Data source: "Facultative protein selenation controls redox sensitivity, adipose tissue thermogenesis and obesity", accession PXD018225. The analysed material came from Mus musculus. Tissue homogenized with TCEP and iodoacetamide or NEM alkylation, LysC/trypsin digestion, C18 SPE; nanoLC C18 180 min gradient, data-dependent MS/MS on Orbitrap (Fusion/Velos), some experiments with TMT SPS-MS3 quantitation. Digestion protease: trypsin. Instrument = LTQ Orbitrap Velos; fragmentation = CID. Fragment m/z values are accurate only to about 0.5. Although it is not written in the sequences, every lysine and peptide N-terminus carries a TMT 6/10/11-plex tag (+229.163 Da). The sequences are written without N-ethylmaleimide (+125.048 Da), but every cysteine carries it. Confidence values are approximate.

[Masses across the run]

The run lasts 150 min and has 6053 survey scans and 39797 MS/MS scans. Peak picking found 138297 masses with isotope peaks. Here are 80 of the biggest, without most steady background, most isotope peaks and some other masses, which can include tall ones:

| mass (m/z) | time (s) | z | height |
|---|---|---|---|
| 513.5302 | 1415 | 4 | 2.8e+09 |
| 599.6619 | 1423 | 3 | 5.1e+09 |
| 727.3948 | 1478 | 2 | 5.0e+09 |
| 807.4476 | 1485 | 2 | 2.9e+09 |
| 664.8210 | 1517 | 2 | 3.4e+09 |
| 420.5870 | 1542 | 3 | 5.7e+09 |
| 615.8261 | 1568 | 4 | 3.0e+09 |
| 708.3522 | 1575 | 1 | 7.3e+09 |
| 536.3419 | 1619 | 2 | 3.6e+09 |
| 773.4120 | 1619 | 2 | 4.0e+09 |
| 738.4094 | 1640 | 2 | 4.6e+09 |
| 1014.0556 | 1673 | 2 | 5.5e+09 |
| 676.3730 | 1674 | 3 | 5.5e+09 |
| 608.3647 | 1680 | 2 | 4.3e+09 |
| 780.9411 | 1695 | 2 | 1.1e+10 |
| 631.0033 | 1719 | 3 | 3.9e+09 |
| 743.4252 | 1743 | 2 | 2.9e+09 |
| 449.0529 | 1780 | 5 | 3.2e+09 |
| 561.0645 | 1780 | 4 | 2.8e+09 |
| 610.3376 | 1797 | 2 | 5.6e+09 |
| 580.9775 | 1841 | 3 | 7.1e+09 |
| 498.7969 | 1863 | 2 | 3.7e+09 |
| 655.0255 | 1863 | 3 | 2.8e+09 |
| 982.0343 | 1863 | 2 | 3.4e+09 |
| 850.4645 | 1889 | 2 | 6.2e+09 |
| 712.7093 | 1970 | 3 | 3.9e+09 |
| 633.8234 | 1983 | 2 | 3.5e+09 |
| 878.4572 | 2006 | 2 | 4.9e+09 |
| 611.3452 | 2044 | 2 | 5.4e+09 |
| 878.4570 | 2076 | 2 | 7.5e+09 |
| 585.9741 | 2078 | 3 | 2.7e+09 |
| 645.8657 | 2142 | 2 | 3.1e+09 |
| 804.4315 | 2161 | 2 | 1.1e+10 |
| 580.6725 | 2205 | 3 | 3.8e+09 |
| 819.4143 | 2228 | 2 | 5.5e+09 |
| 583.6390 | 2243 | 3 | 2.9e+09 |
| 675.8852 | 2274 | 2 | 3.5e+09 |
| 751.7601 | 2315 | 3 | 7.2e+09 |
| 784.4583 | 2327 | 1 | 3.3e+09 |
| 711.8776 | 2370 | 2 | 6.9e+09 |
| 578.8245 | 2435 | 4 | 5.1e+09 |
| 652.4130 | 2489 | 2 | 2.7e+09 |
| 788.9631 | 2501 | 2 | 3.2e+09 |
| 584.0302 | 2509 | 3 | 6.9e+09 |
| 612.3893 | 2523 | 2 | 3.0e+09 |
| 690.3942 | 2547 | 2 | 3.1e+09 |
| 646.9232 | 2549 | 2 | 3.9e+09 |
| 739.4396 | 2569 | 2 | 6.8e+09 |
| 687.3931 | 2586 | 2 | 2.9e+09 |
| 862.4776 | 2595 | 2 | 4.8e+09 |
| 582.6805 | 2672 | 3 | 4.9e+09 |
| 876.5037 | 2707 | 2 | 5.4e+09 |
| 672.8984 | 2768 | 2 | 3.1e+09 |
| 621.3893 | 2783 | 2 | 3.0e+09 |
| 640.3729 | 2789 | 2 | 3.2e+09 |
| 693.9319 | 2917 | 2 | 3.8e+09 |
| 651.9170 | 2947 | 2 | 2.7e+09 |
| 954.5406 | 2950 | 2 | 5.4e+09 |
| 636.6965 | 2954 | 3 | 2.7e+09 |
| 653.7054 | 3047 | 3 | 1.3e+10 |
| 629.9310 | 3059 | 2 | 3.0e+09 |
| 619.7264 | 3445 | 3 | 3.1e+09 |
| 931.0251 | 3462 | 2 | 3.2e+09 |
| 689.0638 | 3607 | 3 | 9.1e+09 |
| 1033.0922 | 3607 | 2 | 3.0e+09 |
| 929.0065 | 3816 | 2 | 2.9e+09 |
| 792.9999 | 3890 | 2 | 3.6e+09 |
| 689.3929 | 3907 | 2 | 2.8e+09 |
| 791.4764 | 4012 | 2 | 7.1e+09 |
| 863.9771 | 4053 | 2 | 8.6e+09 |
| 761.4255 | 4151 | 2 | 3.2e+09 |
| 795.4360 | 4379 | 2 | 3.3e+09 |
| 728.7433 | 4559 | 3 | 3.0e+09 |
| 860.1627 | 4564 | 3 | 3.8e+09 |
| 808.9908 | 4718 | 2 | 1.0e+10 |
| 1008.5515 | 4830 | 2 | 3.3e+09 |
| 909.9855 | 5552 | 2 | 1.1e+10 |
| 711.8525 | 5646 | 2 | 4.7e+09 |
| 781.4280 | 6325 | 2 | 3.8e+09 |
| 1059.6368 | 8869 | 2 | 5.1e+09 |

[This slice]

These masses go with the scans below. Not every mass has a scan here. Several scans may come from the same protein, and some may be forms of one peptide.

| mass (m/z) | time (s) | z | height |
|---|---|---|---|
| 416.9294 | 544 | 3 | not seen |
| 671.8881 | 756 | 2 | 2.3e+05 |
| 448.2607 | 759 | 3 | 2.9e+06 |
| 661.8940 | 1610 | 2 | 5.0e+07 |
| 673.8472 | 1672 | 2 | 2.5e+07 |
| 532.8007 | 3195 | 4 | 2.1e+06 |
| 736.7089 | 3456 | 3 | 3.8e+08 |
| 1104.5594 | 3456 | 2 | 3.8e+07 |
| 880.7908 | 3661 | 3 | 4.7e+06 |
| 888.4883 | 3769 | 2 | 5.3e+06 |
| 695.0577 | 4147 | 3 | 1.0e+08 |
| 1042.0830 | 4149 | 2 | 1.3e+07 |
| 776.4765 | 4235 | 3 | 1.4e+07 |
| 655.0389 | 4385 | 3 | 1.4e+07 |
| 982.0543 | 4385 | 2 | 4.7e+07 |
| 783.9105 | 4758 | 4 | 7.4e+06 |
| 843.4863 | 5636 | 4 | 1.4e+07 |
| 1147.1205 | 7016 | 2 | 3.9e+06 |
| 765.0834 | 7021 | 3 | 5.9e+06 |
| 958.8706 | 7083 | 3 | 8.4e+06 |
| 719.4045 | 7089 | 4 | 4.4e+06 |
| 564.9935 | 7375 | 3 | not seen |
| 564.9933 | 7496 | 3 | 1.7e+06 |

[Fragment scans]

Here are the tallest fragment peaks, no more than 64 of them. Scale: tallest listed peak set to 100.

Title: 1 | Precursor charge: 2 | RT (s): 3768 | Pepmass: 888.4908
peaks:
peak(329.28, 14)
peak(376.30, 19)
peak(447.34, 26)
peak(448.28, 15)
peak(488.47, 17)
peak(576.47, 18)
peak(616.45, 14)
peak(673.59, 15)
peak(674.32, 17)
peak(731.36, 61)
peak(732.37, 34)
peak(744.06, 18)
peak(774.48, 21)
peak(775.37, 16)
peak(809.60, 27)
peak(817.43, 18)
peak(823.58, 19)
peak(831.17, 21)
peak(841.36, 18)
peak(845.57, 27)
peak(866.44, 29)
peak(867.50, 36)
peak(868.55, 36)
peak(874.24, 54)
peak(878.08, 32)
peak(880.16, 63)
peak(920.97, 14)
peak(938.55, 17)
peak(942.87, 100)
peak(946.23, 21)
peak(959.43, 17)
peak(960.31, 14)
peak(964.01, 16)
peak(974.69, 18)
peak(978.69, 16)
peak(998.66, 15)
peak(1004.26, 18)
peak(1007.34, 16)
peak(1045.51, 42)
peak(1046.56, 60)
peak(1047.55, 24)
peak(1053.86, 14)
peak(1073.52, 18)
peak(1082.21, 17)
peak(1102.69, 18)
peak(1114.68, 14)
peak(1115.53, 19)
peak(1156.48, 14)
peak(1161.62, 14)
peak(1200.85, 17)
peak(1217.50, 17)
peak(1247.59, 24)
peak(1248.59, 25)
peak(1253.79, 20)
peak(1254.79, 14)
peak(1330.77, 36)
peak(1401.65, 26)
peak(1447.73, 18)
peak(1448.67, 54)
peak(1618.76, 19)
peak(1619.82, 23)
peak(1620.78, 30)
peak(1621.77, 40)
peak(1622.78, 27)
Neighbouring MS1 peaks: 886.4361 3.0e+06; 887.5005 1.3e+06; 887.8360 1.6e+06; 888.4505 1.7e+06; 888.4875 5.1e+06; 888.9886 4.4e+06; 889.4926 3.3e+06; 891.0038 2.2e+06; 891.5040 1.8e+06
Assignment: VSLSDCIQEAK
Estimated confidence: 99%
From: Coiled-coil domain-containing protein 69 (Ccdc69, Q3TCJ8)
Peak identities: y1 376.30, y2 447.34, y3 576.47, y5 817.43, y6 1045.51, y8 1247.59, y10 1447.73, b1 329.28, b4 616.45, b5 731.36, b6 959.43, b5 13C 732.37

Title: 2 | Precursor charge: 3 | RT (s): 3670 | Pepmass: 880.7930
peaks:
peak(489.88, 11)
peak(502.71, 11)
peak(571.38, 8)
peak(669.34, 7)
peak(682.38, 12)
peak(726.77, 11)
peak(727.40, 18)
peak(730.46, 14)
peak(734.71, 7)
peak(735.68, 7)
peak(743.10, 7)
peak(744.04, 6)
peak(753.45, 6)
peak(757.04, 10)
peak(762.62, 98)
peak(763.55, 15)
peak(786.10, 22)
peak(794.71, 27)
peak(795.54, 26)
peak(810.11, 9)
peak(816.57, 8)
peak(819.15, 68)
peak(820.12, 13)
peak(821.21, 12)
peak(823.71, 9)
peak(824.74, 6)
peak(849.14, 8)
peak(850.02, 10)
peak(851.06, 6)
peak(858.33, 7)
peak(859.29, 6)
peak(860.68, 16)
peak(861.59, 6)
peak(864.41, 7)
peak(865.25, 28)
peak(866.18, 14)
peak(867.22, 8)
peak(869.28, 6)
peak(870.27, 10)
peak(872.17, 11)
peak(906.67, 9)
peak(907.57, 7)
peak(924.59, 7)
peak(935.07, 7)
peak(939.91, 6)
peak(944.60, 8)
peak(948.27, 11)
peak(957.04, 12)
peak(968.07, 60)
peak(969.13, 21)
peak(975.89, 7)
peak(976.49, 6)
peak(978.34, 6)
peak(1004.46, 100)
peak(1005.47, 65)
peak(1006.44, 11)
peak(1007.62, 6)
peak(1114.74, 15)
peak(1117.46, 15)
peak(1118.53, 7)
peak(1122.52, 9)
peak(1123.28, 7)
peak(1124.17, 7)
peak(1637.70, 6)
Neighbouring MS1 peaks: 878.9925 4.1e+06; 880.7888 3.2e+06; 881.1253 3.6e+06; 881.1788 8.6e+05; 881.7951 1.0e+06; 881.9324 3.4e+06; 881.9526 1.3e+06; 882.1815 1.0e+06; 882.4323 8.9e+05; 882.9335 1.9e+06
Assignment: VSSSSGSPAFSSAAALPPGSYASLGR
Estimated confidence: 90%
From: CLIP-associating protein 1 (Clasp1, Q80TV8)
Peak identities: y10 1004.46, y10²⁺ 502.71, y11 1117.46, b14²⁺ 726.77, b15²⁺ 762.62, b16²⁺ 819.15, b19²⁺ 944.60, b13-H2O²⁺ 682.38, b17-H2O²⁺ 858.33, y8 or b16-H2O²⁺ 810.11, y10 13C 1005.47

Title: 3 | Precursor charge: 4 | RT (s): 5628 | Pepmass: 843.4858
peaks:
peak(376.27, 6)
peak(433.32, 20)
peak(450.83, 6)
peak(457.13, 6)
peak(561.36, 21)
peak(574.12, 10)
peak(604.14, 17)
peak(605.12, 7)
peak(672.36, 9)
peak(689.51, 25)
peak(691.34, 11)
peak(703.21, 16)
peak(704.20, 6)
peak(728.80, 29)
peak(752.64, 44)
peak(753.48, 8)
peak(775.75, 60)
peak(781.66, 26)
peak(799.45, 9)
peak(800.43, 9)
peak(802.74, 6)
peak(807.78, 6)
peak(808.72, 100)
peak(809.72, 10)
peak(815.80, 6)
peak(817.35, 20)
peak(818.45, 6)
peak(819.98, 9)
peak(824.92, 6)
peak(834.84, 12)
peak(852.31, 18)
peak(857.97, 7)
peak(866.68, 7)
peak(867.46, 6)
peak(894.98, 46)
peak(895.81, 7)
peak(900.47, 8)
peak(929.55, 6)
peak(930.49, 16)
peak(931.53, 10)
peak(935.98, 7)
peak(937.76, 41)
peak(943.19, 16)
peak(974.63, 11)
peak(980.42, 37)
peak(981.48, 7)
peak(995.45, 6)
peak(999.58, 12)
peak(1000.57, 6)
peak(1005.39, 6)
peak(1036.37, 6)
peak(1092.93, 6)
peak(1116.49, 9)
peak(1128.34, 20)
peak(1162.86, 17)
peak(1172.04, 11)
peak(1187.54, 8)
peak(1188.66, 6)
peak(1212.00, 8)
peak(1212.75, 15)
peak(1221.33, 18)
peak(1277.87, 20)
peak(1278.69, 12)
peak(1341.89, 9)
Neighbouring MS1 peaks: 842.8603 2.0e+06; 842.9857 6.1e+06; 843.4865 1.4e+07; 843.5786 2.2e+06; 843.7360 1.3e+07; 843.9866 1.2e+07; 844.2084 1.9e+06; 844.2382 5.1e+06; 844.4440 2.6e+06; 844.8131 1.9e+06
Assignment: KALEVFPEFAAAHSNLASVLQQQGK
Estimated confidence: 99%
From: UDP-N-acetylglucosamine--peptide N-acetylglucosaminyltransferase 110 kDa subunit (Ogt, Q8CGY8)
Peak identities: y1 376.27, y2 433.32, y3 561.36, y4 689.51, y5 817.35, y6 930.49, y8 1116.49, y9 1187.54, y13²⁺ 819.98, b4 900.47, b4²⁺ 450.83, b5 999.58, b6²⁺ 574.12, b13²⁺ 935.98, b15³⁺ 691.34, b16³⁺ 728.80, b17²⁺ 1128.34, b17³⁺ 752.64, b18²⁺ 1172.04, b18³⁺ 781.66, b19²⁺ 1221.33, b20²⁺ 1277.87, b20³⁺ 852.31, b21²⁺ 1341.89, b21³⁺ 894.98, b22³⁺ 937.76, b23³⁺ 980.42, y4-NH3 672.36, y5-H2O 799.45, y5-NH3 800.43, b12-H2O²⁺ 857.97, b18-H2O²⁺ 1162.86, y5 13C 818.45, y6 13C 931.53, b5 13C 1000.57, y9 13C 1188.66

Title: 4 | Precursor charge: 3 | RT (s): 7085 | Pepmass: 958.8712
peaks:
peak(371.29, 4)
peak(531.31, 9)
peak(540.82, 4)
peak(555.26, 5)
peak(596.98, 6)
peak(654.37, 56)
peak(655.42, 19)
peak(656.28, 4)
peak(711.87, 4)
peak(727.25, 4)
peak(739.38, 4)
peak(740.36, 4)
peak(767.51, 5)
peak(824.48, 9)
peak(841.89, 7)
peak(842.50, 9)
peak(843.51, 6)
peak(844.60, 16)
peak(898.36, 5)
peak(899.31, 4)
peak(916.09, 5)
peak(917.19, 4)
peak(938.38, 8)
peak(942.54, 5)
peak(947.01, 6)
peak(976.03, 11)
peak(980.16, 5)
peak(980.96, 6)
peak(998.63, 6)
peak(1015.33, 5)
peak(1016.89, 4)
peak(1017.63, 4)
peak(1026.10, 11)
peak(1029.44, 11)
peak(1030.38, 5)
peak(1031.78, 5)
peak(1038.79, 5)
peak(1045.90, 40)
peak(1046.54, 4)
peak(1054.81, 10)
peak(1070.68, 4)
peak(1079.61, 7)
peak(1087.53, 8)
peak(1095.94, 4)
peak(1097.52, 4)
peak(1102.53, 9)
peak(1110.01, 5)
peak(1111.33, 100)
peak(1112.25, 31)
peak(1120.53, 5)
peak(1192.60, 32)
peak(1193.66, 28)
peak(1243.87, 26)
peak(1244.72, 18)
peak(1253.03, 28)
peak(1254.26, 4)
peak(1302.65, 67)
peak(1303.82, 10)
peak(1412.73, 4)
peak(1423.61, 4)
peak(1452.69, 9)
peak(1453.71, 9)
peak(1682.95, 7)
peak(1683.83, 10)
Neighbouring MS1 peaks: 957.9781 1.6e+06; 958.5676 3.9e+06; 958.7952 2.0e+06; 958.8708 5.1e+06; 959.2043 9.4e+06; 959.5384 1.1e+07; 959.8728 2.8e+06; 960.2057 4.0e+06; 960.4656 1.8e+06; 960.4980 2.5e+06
Assignment: VPEPSPATALPYPSLEATGLPSVVPR
Estimated confidence: 90%
From: Vacuolar protein sorting-associated protein 37B (Vps37b, Q8R0J7)
Peak identities: y3 371.29, y6 654.37, y7 767.51, y8 824.48, y14²⁺ 711.87, y16 1682.95, y16²⁺ 841.89, y17²⁺ 898.36, b3 555.26, b5 739.38, b9 1079.61, b10 1192.60, b12 1452.69, b18²⁺ 1026.10, b19²⁺ 1054.81, b20²⁺ 1111.33, b23²⁺ 1253.03, b24²⁺ 1302.65, b19-H2O²⁺ 1045.90, b23-H2O²⁺ 1243.87, b20-H2O²⁺ or b20-NH3²⁺ 1102.53, y6 13C 655.42, b10 13C 1193.66, b12 13C 1453.71

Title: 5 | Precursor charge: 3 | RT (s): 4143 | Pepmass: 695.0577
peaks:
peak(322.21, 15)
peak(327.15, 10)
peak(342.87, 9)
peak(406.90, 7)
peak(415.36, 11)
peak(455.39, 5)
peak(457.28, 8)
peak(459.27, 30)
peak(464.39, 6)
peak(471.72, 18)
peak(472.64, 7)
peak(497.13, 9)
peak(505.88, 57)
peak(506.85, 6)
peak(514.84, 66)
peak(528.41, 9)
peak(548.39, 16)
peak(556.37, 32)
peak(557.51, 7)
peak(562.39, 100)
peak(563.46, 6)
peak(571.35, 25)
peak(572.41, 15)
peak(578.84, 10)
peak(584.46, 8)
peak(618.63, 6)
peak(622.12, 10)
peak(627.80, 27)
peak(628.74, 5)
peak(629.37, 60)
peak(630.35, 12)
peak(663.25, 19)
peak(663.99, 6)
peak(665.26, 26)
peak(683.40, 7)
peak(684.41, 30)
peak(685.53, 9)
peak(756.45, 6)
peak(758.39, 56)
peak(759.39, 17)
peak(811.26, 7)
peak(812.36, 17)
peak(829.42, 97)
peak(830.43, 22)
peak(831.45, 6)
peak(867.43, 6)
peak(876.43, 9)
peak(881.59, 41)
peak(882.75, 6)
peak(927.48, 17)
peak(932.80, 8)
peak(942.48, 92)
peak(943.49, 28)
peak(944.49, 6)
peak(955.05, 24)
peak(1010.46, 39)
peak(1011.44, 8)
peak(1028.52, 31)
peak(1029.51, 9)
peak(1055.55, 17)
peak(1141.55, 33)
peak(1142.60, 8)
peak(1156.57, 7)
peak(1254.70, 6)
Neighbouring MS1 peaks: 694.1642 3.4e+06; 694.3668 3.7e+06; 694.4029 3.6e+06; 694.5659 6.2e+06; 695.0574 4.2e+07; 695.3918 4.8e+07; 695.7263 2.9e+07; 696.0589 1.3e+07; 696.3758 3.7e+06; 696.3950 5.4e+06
Assignment: IGGVQQDTILAEGLHFR
Estimated confidence: 99%
From: Prohibitin-2 (Phb2, O35129)
Peak identities: y2 322.21, y3 459.27, y5 629.37, y6 758.39, y7 829.42, y7²⁺ 415.36, y8 942.48, y8²⁺ 471.72, y9 1055.55, y9²⁺ 528.41, y10 1156.57, y10²⁺ 578.84, b3 457.28, b4 556.37, b5 684.41, b5²⁺ 342.87, b7 927.48, b8 1028.52, b8²⁺ 514.84, b9 1141.55, b9²⁺ 571.35, b10 1254.70, b11²⁺ 663.25, b13²⁺ 756.45, b15²⁺ 881.59, b16²⁺ 955.05, b8-H2O²⁺ 505.88, b9-H2O²⁺ or y15³⁺ 562.39, b6 or y7-NH3 812.36, b4 13C 557.51, y5 13C 630.35, b5 13C 685.53, y6 13C 759.39, y7 13C 830.43, y8 13C 943.49, b8 13C 1029.51, b9 13C 1142.60

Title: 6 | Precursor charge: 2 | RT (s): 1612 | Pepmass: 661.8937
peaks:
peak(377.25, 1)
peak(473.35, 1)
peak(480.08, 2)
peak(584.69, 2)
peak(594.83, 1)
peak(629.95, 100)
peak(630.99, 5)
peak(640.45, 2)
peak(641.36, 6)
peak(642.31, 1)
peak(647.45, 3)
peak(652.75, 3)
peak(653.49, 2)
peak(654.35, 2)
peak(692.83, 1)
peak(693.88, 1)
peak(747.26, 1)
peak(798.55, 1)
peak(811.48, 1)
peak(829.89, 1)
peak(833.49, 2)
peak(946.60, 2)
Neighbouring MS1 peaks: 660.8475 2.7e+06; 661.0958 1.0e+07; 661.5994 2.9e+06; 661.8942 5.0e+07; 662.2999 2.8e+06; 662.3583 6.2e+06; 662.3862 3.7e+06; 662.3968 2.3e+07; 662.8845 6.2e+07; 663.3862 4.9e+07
Assignment: M(ox)LGEALSK
Estimated confidence: 40%
Competing matches: other (60%)
From: Prohibitin-2 (Phb2, O35129), if the peptide is right
Peak identities: y4 647.45

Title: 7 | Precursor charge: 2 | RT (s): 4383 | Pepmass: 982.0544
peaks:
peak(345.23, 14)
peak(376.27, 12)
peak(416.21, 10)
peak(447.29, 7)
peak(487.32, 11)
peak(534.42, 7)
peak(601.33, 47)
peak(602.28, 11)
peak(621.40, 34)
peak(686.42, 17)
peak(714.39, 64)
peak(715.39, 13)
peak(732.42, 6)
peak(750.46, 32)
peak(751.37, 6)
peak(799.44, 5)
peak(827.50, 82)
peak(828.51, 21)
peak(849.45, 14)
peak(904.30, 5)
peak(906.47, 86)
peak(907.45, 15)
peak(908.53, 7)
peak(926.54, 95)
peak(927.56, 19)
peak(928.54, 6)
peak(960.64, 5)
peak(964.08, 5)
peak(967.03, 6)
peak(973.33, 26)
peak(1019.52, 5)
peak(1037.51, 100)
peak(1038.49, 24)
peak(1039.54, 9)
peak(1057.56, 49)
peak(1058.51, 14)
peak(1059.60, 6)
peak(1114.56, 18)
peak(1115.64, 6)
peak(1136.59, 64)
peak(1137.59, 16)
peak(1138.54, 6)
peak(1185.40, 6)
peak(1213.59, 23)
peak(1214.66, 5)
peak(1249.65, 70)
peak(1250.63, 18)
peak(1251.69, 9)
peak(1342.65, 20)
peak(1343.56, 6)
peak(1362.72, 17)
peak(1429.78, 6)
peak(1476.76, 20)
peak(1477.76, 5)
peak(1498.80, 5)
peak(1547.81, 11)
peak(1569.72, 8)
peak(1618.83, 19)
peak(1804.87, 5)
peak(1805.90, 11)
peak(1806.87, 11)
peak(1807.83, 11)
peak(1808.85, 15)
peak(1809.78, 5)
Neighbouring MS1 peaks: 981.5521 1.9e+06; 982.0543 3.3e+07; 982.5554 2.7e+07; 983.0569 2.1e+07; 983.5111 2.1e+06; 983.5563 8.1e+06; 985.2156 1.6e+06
Assignment: DAANILVMGVESSAK
Estimated confidence: 99%
From: Required for meiotic nuclear division protein 1 homolog (Rmnd1, Q8CI78)
Peak identities: y1 376.27, y2 447.29, y3 534.42, y4 621.40, y5 750.46, y6 849.45, y7 906.47, y8 1037.51, y9 1136.59, y10 1249.65, y11 1362.72, y12 1476.76, y13 1547.81, y14 1618.83, b1 345.23, b2 416.21, b3 487.32, b4 601.33, b5 714.39, b6 827.50, b7 926.54, b8 1057.56, b9 1114.56, b10 1213.59, b11 1342.65, b12 1429.78, y5-H2O 732.42, y8-H2O 1019.52, b13-H2O 1498.80, b14-H2O 1569.72, a5 686.42, a6 799.44, precursor-H2O²⁺ 973.33, b4 13C 602.28, b5 13C 715.39, y5 13C 751.37, b6 13C 828.51, y7 13C 907.45, b7 13C 927.56, y8 13C 1038.49, b8 13C 1058.51, b9 13C 1115.64, y9 13C 1137.59, b10 13C 1214.66, y10 13C 1250.63, b11 13C 1343.56, y12 13C 1477.76

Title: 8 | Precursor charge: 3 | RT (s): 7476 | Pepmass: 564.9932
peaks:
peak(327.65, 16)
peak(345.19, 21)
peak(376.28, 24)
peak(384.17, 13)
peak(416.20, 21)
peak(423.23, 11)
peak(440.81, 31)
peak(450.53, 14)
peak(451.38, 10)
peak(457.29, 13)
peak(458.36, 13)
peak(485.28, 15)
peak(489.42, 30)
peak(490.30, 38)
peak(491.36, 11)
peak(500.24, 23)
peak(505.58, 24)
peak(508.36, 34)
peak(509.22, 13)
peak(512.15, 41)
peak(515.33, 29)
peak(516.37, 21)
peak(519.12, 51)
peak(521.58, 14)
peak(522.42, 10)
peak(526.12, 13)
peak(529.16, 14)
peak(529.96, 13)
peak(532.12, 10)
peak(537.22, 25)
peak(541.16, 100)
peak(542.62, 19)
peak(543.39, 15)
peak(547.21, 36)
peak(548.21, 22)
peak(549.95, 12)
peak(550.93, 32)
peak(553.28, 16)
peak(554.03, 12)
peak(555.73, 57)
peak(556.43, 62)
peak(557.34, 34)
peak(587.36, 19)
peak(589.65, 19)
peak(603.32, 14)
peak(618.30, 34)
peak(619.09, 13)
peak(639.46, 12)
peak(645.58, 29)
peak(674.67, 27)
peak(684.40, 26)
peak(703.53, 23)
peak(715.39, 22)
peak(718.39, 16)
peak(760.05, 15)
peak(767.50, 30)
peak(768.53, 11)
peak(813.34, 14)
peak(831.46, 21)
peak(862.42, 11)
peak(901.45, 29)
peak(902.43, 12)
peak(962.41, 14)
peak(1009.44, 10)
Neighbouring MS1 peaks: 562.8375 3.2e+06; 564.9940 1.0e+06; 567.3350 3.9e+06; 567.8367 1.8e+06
Assignment: LNVQFFQELGLR
Estimated confidence: 99%
From: Transcription termination factor 2, mitochondrial (Mterf2, Q8BKY8)
Peak identities: y3 345.19, y4 458.36, y5 587.36, y6 715.39, y7 862.42, y8 1009.44, y8²⁺ 505.58, b2 457.29, b3 556.43, b4 684.40, b5 831.46, b7²⁺ 554.03, b8²⁺ 618.30, b10²⁺ 703.53, b11²⁺ 760.05

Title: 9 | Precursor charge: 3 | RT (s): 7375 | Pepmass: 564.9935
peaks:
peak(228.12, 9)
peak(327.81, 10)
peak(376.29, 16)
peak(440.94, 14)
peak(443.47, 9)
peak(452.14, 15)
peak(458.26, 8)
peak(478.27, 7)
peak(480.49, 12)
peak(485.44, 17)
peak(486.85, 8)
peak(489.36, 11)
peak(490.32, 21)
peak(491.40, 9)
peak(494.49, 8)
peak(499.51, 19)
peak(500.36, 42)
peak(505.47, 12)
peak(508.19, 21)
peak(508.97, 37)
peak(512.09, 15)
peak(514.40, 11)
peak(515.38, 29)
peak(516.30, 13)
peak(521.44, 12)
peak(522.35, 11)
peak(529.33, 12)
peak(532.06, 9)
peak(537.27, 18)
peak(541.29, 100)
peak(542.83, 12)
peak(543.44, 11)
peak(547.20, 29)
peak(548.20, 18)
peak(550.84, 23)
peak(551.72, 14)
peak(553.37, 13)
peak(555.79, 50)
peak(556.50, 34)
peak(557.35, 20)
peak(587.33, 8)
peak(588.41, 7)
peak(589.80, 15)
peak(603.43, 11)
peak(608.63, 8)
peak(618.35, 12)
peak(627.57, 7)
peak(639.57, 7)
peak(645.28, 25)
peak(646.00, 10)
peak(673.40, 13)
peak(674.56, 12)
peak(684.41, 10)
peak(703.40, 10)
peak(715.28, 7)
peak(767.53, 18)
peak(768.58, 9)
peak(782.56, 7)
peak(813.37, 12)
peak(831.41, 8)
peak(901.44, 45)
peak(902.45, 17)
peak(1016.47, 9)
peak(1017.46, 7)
The same precursor as scan 8, but 2 min earlier. Recurring here: that scan's b4, b5, b8²⁺, b10²⁺, y4, y5, y6 and y8²⁺.
Assignment: LNVQFFQELGLR
Estimated confidence: 90%
From: Transcription termination factor 2, mitochondrial (Mterf2, Q8BKY8)
Peak identities: y4 458.26, y5 587.33, y6 715.28, y8²⁺ 505.47, b3 556.50, b4 684.41, b5 831.41, b8²⁺ 618.35, b10²⁺ 703.40

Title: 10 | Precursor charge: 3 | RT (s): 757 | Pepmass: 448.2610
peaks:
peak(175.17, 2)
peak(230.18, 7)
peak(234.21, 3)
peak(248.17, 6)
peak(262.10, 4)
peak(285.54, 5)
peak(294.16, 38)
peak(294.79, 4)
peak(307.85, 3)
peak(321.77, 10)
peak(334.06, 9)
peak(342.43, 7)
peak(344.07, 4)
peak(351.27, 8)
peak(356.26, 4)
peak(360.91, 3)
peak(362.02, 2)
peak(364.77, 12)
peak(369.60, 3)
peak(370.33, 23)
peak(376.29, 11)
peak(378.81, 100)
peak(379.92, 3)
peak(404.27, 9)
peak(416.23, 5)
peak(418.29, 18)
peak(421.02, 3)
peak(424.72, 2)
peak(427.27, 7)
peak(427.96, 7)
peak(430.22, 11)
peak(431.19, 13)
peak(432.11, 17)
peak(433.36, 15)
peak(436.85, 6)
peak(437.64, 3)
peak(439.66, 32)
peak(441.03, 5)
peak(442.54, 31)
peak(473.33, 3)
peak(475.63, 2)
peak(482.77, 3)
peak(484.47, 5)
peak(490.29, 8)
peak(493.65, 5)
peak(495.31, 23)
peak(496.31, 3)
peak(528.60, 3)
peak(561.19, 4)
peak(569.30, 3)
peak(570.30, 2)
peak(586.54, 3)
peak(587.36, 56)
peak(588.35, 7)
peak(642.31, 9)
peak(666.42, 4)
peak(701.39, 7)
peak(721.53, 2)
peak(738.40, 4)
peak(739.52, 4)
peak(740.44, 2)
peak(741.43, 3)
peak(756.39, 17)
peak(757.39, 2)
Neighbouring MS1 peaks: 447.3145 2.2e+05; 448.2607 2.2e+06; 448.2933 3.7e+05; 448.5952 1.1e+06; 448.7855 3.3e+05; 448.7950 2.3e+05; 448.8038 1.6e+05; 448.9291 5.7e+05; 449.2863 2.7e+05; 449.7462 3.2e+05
Assignment: QHFNPNK
Estimated confidence: 99%
From: Cytochrome P450 20A1 (Cyp20a1, Q8BKE6)
Peak identities: y1 376.29, y2 490.29, y3 587.36, y3²⁺ 294.16, y4 701.39, y4²⁺ 351.27, y5²⁺ 424.72, b2 495.31, b3 642.31, b3²⁺ 321.77, b4 756.39, b4²⁺ 378.81, b5²⁺ 427.27, y2-NH3 473.33, y3-H2O 569.30, b4-H2O 738.40, b5-H2O²⁺ 418.29, precursor-H2O³⁺ 442.54, b2 13C 496.31, y3 13C 588.35, b4 13C 757.39

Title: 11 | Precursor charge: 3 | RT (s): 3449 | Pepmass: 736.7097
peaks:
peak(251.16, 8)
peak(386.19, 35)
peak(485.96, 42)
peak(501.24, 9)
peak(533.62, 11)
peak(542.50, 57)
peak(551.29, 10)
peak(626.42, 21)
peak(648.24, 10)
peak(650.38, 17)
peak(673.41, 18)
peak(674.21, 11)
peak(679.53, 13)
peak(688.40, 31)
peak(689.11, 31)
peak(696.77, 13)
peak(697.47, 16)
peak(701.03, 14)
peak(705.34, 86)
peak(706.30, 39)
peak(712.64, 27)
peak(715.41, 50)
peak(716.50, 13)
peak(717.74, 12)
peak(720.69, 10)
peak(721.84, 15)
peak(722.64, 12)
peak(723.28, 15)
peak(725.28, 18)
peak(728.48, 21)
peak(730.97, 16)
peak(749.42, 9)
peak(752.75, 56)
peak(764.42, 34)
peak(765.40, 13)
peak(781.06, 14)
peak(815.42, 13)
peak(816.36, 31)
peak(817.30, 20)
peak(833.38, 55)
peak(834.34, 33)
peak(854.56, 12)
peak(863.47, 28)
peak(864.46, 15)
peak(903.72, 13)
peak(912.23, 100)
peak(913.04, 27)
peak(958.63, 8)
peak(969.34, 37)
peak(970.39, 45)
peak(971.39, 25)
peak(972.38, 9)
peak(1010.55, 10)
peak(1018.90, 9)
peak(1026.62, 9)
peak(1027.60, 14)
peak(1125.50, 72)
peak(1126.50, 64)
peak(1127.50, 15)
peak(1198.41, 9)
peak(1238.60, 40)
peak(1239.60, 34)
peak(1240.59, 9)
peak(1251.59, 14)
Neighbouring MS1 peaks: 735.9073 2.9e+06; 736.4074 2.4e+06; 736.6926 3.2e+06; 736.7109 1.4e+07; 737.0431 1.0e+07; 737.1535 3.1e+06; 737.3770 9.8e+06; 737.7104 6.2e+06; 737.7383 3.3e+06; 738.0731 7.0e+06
Assignment: GYTVNVFDIHQGFDNPR
Estimated confidence: 99%
From: Sterol-4-alpha-carboxylate 3-dehydrogenase, decarboxylating (Nsdhl, Q9R1J0)
Peak identities: y3 386.19, y4 501.24, y4²⁺ 251.16, y5 648.24, y6 705.34, y7 833.38, y8 970.39, y8²⁺ 485.96, y9²⁺ 542.50, y10 1198.41, y11²⁺ 673.41, y12²⁺ 723.28, b3 551.29, b4 650.38, b5 764.42, b6 863.47, b7 1010.55, b8 1125.50, b9 1238.60, b10²⁺ 688.40, b11²⁺ 752.75, b12²⁺ 781.06, b13²⁺ 854.56, b14²⁺ 912.23, b15²⁺ 969.34, y7-NH3 816.36, b10-H2O²⁺ 679.53, precursor-H2O³⁺ 730.97, y6 13C 706.30, b5 13C 765.40, y7-NH3 13C 817.30, y7 13C 834.34, b6 13C 864.46, y8 13C 971.39, b8 13C 1126.50, b9 13C 1239.60

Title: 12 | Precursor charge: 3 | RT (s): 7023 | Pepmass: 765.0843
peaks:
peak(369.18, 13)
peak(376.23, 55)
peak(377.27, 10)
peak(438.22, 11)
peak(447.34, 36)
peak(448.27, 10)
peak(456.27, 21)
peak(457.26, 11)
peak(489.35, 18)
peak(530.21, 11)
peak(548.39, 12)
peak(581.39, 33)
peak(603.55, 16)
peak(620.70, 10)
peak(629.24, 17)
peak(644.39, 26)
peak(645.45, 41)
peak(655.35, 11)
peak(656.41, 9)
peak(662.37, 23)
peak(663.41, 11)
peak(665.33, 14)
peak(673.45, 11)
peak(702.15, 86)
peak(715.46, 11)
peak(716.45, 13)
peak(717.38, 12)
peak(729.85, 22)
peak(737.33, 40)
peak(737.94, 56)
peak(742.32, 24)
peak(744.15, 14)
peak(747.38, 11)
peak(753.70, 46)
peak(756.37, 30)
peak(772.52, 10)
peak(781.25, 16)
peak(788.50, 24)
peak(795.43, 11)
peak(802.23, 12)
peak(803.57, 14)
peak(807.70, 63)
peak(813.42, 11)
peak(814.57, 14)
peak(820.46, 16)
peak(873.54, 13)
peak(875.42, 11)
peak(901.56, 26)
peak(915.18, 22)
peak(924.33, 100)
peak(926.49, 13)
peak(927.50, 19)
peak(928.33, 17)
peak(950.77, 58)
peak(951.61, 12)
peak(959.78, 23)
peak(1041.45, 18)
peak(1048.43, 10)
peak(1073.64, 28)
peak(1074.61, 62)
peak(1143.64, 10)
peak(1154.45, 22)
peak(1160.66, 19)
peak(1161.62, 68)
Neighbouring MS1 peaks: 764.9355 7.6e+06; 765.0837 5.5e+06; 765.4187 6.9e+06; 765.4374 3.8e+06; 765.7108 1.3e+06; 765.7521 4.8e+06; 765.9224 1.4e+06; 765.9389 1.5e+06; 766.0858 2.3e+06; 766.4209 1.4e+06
Assignment: NLCSEFLQLASANTAK
Estimated confidence: 99%
From: STAM-binding protein (Stambp, Q9CQ26)
Peak identities: y1 376.23, y2 447.34, y3 548.39, y4 662.37, y6 820.46, b5 901.56, b6 1048.43, b7 1161.62, b8²⁺ 645.45, b9²⁺ 702.15, b10²⁺ 737.33, b11²⁺ 781.25, b14²⁺ 924.33, b15²⁺ 959.78, y4-H2O 644.39, y5-H2O 715.46, y5-NH3 716.45, b7-H2O 1143.64, b12-H2O²⁺ 807.70, b14-H2O²⁺ 915.18, b15-H2O²⁺ 950.77, y1 13C 377.27, y2 13C 448.27, y4 13C 663.41

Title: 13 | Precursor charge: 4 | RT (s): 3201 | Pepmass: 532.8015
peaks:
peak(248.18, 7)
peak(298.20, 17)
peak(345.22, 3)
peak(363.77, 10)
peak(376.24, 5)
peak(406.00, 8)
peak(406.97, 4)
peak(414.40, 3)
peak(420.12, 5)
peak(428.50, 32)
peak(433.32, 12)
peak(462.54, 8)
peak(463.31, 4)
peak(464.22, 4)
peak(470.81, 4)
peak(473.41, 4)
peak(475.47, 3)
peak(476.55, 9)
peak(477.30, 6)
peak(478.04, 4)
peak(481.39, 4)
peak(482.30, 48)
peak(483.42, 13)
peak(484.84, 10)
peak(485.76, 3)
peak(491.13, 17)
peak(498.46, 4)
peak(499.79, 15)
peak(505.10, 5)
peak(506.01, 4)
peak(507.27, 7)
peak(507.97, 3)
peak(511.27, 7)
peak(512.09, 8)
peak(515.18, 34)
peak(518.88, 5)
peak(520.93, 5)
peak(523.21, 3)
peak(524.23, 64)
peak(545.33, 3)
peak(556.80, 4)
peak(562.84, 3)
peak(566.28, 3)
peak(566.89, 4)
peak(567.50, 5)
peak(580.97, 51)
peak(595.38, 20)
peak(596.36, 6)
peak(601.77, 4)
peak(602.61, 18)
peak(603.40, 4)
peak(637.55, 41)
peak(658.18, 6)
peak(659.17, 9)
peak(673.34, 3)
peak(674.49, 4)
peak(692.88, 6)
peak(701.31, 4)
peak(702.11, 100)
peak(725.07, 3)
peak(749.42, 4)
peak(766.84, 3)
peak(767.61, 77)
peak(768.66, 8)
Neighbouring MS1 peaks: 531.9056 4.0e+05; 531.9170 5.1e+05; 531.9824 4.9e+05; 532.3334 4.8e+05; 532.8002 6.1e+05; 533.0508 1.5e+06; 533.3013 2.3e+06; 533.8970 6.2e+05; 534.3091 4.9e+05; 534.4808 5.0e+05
Assignment: LPGPTVSASYSLEYGK as its M+1 isotope
Estimated confidence: 50%
Competing matches: other (50%)
From: Adenine phosphoribosyltransferase (Aprt, P08030), if the peptide is right
Peak identities: y1 376.24, y2 433.32, y12²⁺ 767.61, b12²⁺ 702.11

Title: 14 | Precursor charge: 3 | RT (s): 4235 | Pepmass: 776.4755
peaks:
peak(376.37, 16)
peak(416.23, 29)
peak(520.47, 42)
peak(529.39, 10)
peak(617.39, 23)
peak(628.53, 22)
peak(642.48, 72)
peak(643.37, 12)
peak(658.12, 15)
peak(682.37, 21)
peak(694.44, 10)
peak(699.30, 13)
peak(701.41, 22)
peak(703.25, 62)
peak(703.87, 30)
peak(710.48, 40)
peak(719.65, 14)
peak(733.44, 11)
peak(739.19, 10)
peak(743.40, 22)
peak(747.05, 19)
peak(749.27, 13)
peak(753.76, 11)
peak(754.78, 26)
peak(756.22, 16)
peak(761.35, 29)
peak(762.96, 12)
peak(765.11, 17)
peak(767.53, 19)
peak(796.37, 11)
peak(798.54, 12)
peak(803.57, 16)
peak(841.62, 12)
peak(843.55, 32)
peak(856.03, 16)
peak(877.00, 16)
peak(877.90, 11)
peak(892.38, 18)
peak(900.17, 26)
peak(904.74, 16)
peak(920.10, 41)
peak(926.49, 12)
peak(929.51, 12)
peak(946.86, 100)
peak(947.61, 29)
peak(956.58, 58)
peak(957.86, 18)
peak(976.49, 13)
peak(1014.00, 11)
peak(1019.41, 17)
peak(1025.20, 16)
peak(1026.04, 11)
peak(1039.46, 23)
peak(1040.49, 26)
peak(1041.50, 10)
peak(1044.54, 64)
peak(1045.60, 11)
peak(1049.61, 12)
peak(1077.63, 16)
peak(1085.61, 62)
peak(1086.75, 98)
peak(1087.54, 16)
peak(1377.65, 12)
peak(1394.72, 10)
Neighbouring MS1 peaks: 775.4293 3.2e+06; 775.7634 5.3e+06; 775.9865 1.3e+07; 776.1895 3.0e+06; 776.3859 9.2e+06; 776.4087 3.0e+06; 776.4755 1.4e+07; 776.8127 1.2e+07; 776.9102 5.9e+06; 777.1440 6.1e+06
Assignment: ADILGVQKPGSWGALK
Estimated confidence: 99%
From: EH domain binding protein 1-like 1 (Ehbp1l1, E9QP49)
Peak identities: y1 376.37, y4 617.39, y5 803.57, y7 947.61, y8 1044.54, y9²⁺ 701.41, y12²⁺ 843.55, y13²⁺ 900.17, y14²⁺ 956.58, y15²⁺ 1014.00, b2 416.23, b3 529.39, b5 699.30, b6 798.54, b7 926.49, b10²⁺ 719.65, b11²⁺ 762.96, b12²⁺ 856.03, b14²⁺ 920.10, b15²⁺ 976.49, y7-H2O 929.51, b10-H2O²⁺ 710.48, b4 or b8²⁺ 642.48, y8 13C 1045.60

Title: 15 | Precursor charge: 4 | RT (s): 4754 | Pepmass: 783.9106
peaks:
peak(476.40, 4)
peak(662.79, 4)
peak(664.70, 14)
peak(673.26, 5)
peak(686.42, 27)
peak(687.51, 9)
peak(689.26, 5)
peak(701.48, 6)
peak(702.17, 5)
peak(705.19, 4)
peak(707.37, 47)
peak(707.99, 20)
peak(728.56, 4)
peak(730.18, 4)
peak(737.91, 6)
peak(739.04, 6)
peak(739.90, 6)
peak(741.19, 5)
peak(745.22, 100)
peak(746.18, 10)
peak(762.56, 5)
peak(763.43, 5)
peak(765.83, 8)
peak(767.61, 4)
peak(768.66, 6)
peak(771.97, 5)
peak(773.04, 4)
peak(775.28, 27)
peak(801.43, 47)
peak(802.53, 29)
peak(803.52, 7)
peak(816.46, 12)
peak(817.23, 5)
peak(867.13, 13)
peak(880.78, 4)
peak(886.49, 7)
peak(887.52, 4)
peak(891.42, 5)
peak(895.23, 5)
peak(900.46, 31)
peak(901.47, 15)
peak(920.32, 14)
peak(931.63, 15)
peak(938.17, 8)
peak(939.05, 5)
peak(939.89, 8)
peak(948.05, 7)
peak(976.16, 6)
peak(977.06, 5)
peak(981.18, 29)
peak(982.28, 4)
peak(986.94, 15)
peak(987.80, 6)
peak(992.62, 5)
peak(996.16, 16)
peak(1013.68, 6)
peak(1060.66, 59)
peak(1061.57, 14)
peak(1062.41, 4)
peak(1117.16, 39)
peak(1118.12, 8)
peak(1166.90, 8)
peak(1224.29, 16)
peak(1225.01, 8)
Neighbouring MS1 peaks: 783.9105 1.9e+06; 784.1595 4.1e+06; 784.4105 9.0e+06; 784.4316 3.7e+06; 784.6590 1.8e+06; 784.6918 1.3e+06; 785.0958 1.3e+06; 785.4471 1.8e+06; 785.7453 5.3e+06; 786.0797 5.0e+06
Assignment: MLTGSGDPKEEEEEELVDPLTTVR
Estimated confidence: 99%
From: Cytochrome b-c1 complex subunit 6, mitochondrial (Uqcrh, P99028)
Peak identities: y4 476.40, y6 686.42, y7 801.43, y8 900.46, y9 1013.68, b7 891.42, b12²⁺ 867.13, b13²⁺ 931.63, b14²⁺ 996.16, b15²⁺ 1060.66, b16²⁺ 1117.16, b18²⁺ 1224.29, b14-H2O²⁺ 986.94, y6 13C 687.51, y8 13C 901.47

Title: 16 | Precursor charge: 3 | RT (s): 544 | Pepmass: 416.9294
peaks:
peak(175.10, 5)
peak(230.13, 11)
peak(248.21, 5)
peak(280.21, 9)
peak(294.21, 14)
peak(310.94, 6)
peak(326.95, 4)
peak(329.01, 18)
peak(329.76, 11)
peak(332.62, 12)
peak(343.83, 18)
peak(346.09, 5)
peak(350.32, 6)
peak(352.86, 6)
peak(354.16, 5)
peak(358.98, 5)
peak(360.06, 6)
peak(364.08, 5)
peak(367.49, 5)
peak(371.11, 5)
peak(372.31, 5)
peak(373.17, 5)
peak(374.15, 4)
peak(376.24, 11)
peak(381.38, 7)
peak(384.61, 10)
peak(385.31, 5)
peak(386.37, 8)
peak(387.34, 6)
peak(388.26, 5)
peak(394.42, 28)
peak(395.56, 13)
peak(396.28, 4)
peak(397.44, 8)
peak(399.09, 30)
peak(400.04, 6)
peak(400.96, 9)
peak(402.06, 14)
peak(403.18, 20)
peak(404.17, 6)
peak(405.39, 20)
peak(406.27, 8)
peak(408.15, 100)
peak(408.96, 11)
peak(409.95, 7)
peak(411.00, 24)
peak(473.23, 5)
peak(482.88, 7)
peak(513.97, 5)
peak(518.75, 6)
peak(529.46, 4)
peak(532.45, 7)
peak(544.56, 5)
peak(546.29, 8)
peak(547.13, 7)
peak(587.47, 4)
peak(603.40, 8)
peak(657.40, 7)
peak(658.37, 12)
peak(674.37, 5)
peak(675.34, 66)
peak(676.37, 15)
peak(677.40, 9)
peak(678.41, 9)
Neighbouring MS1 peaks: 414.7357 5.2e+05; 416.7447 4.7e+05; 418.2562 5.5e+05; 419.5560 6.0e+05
Assignment: unknown

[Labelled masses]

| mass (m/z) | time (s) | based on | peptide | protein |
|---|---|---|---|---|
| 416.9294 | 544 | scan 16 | unlabelled | - |
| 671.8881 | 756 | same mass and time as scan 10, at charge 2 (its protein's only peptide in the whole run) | QHFNPNK | Cyp20a1 (rests on one peptide) |
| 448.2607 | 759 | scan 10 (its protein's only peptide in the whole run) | QHFNPNK | Cyp20a1 (rests on one peptide) |
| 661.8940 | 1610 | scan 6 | M(ox)LGEALSK (only a guess) | Phb2, if the peptide is right |
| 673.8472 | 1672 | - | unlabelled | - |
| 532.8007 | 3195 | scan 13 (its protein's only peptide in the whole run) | LPGPTVSASYSLEYGK as its M+1 isotope (only a guess) | Aprt, if the peptide is right (rests on one peptide) |
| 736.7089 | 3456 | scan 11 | GYTVNVFDIHQGFDNPR | Nsdhl |
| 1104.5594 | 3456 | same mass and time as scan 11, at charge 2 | GYTVNVFDIHQGFDNPR | Nsdhl |
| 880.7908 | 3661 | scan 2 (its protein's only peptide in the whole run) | VSSSSGSPAFSSAAALPPGSYASLGR | Clasp1 (rests on one peptide) |
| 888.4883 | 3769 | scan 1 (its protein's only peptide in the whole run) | VSLSDCIQEAK | Ccdc69 (rests on one peptide) |
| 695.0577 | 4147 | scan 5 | IGGVQQDTILAEGLHFR | Phb2 |
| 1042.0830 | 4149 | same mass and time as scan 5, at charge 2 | IGGVQQDTILAEGLHFR | Phb2 |
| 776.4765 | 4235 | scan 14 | ADILGVQKPGSWGALK | Ehbp1l1 |
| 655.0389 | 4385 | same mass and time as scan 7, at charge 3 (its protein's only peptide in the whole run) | DAANILVMGVESSAK | Rmnd1 (rests on one peptide) |
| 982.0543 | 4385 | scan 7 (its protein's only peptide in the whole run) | DAANILVMGVESSAK | Rmnd1 (rests on one peptide) |
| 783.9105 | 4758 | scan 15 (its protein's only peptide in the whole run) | MLTGSGDPKEEEEEELVDPLTTVR | Uqcrh (rests on one peptide) |
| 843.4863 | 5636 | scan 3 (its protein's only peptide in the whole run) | KALEVFPEFAAAHSNLASVLQQQGK | Ogt (rests on one peptide) |
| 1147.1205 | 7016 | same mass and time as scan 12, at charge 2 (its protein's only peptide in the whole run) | NLCSEFLQLASANTAK | Stambp (rests on one peptide) |
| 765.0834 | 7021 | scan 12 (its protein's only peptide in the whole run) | NLCSEFLQLASANTAK | Stambp (rests on one peptide) |
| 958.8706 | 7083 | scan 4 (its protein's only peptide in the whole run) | VPEPSPATALPYPSLEATGLPSVVPR | Vps37b (rests on one peptide) |
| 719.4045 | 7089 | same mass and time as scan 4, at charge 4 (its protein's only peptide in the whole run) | VPEPSPATALPYPSLEATGLPSVVPR | Vps37b (rests on one peptide) |
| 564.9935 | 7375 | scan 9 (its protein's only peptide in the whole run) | LNVQFFQELGLR | Mterf2 (rests on one peptide) |
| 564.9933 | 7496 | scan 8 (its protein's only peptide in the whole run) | LNVQFFQELGLR | Mterf2 (rests on one peptide) |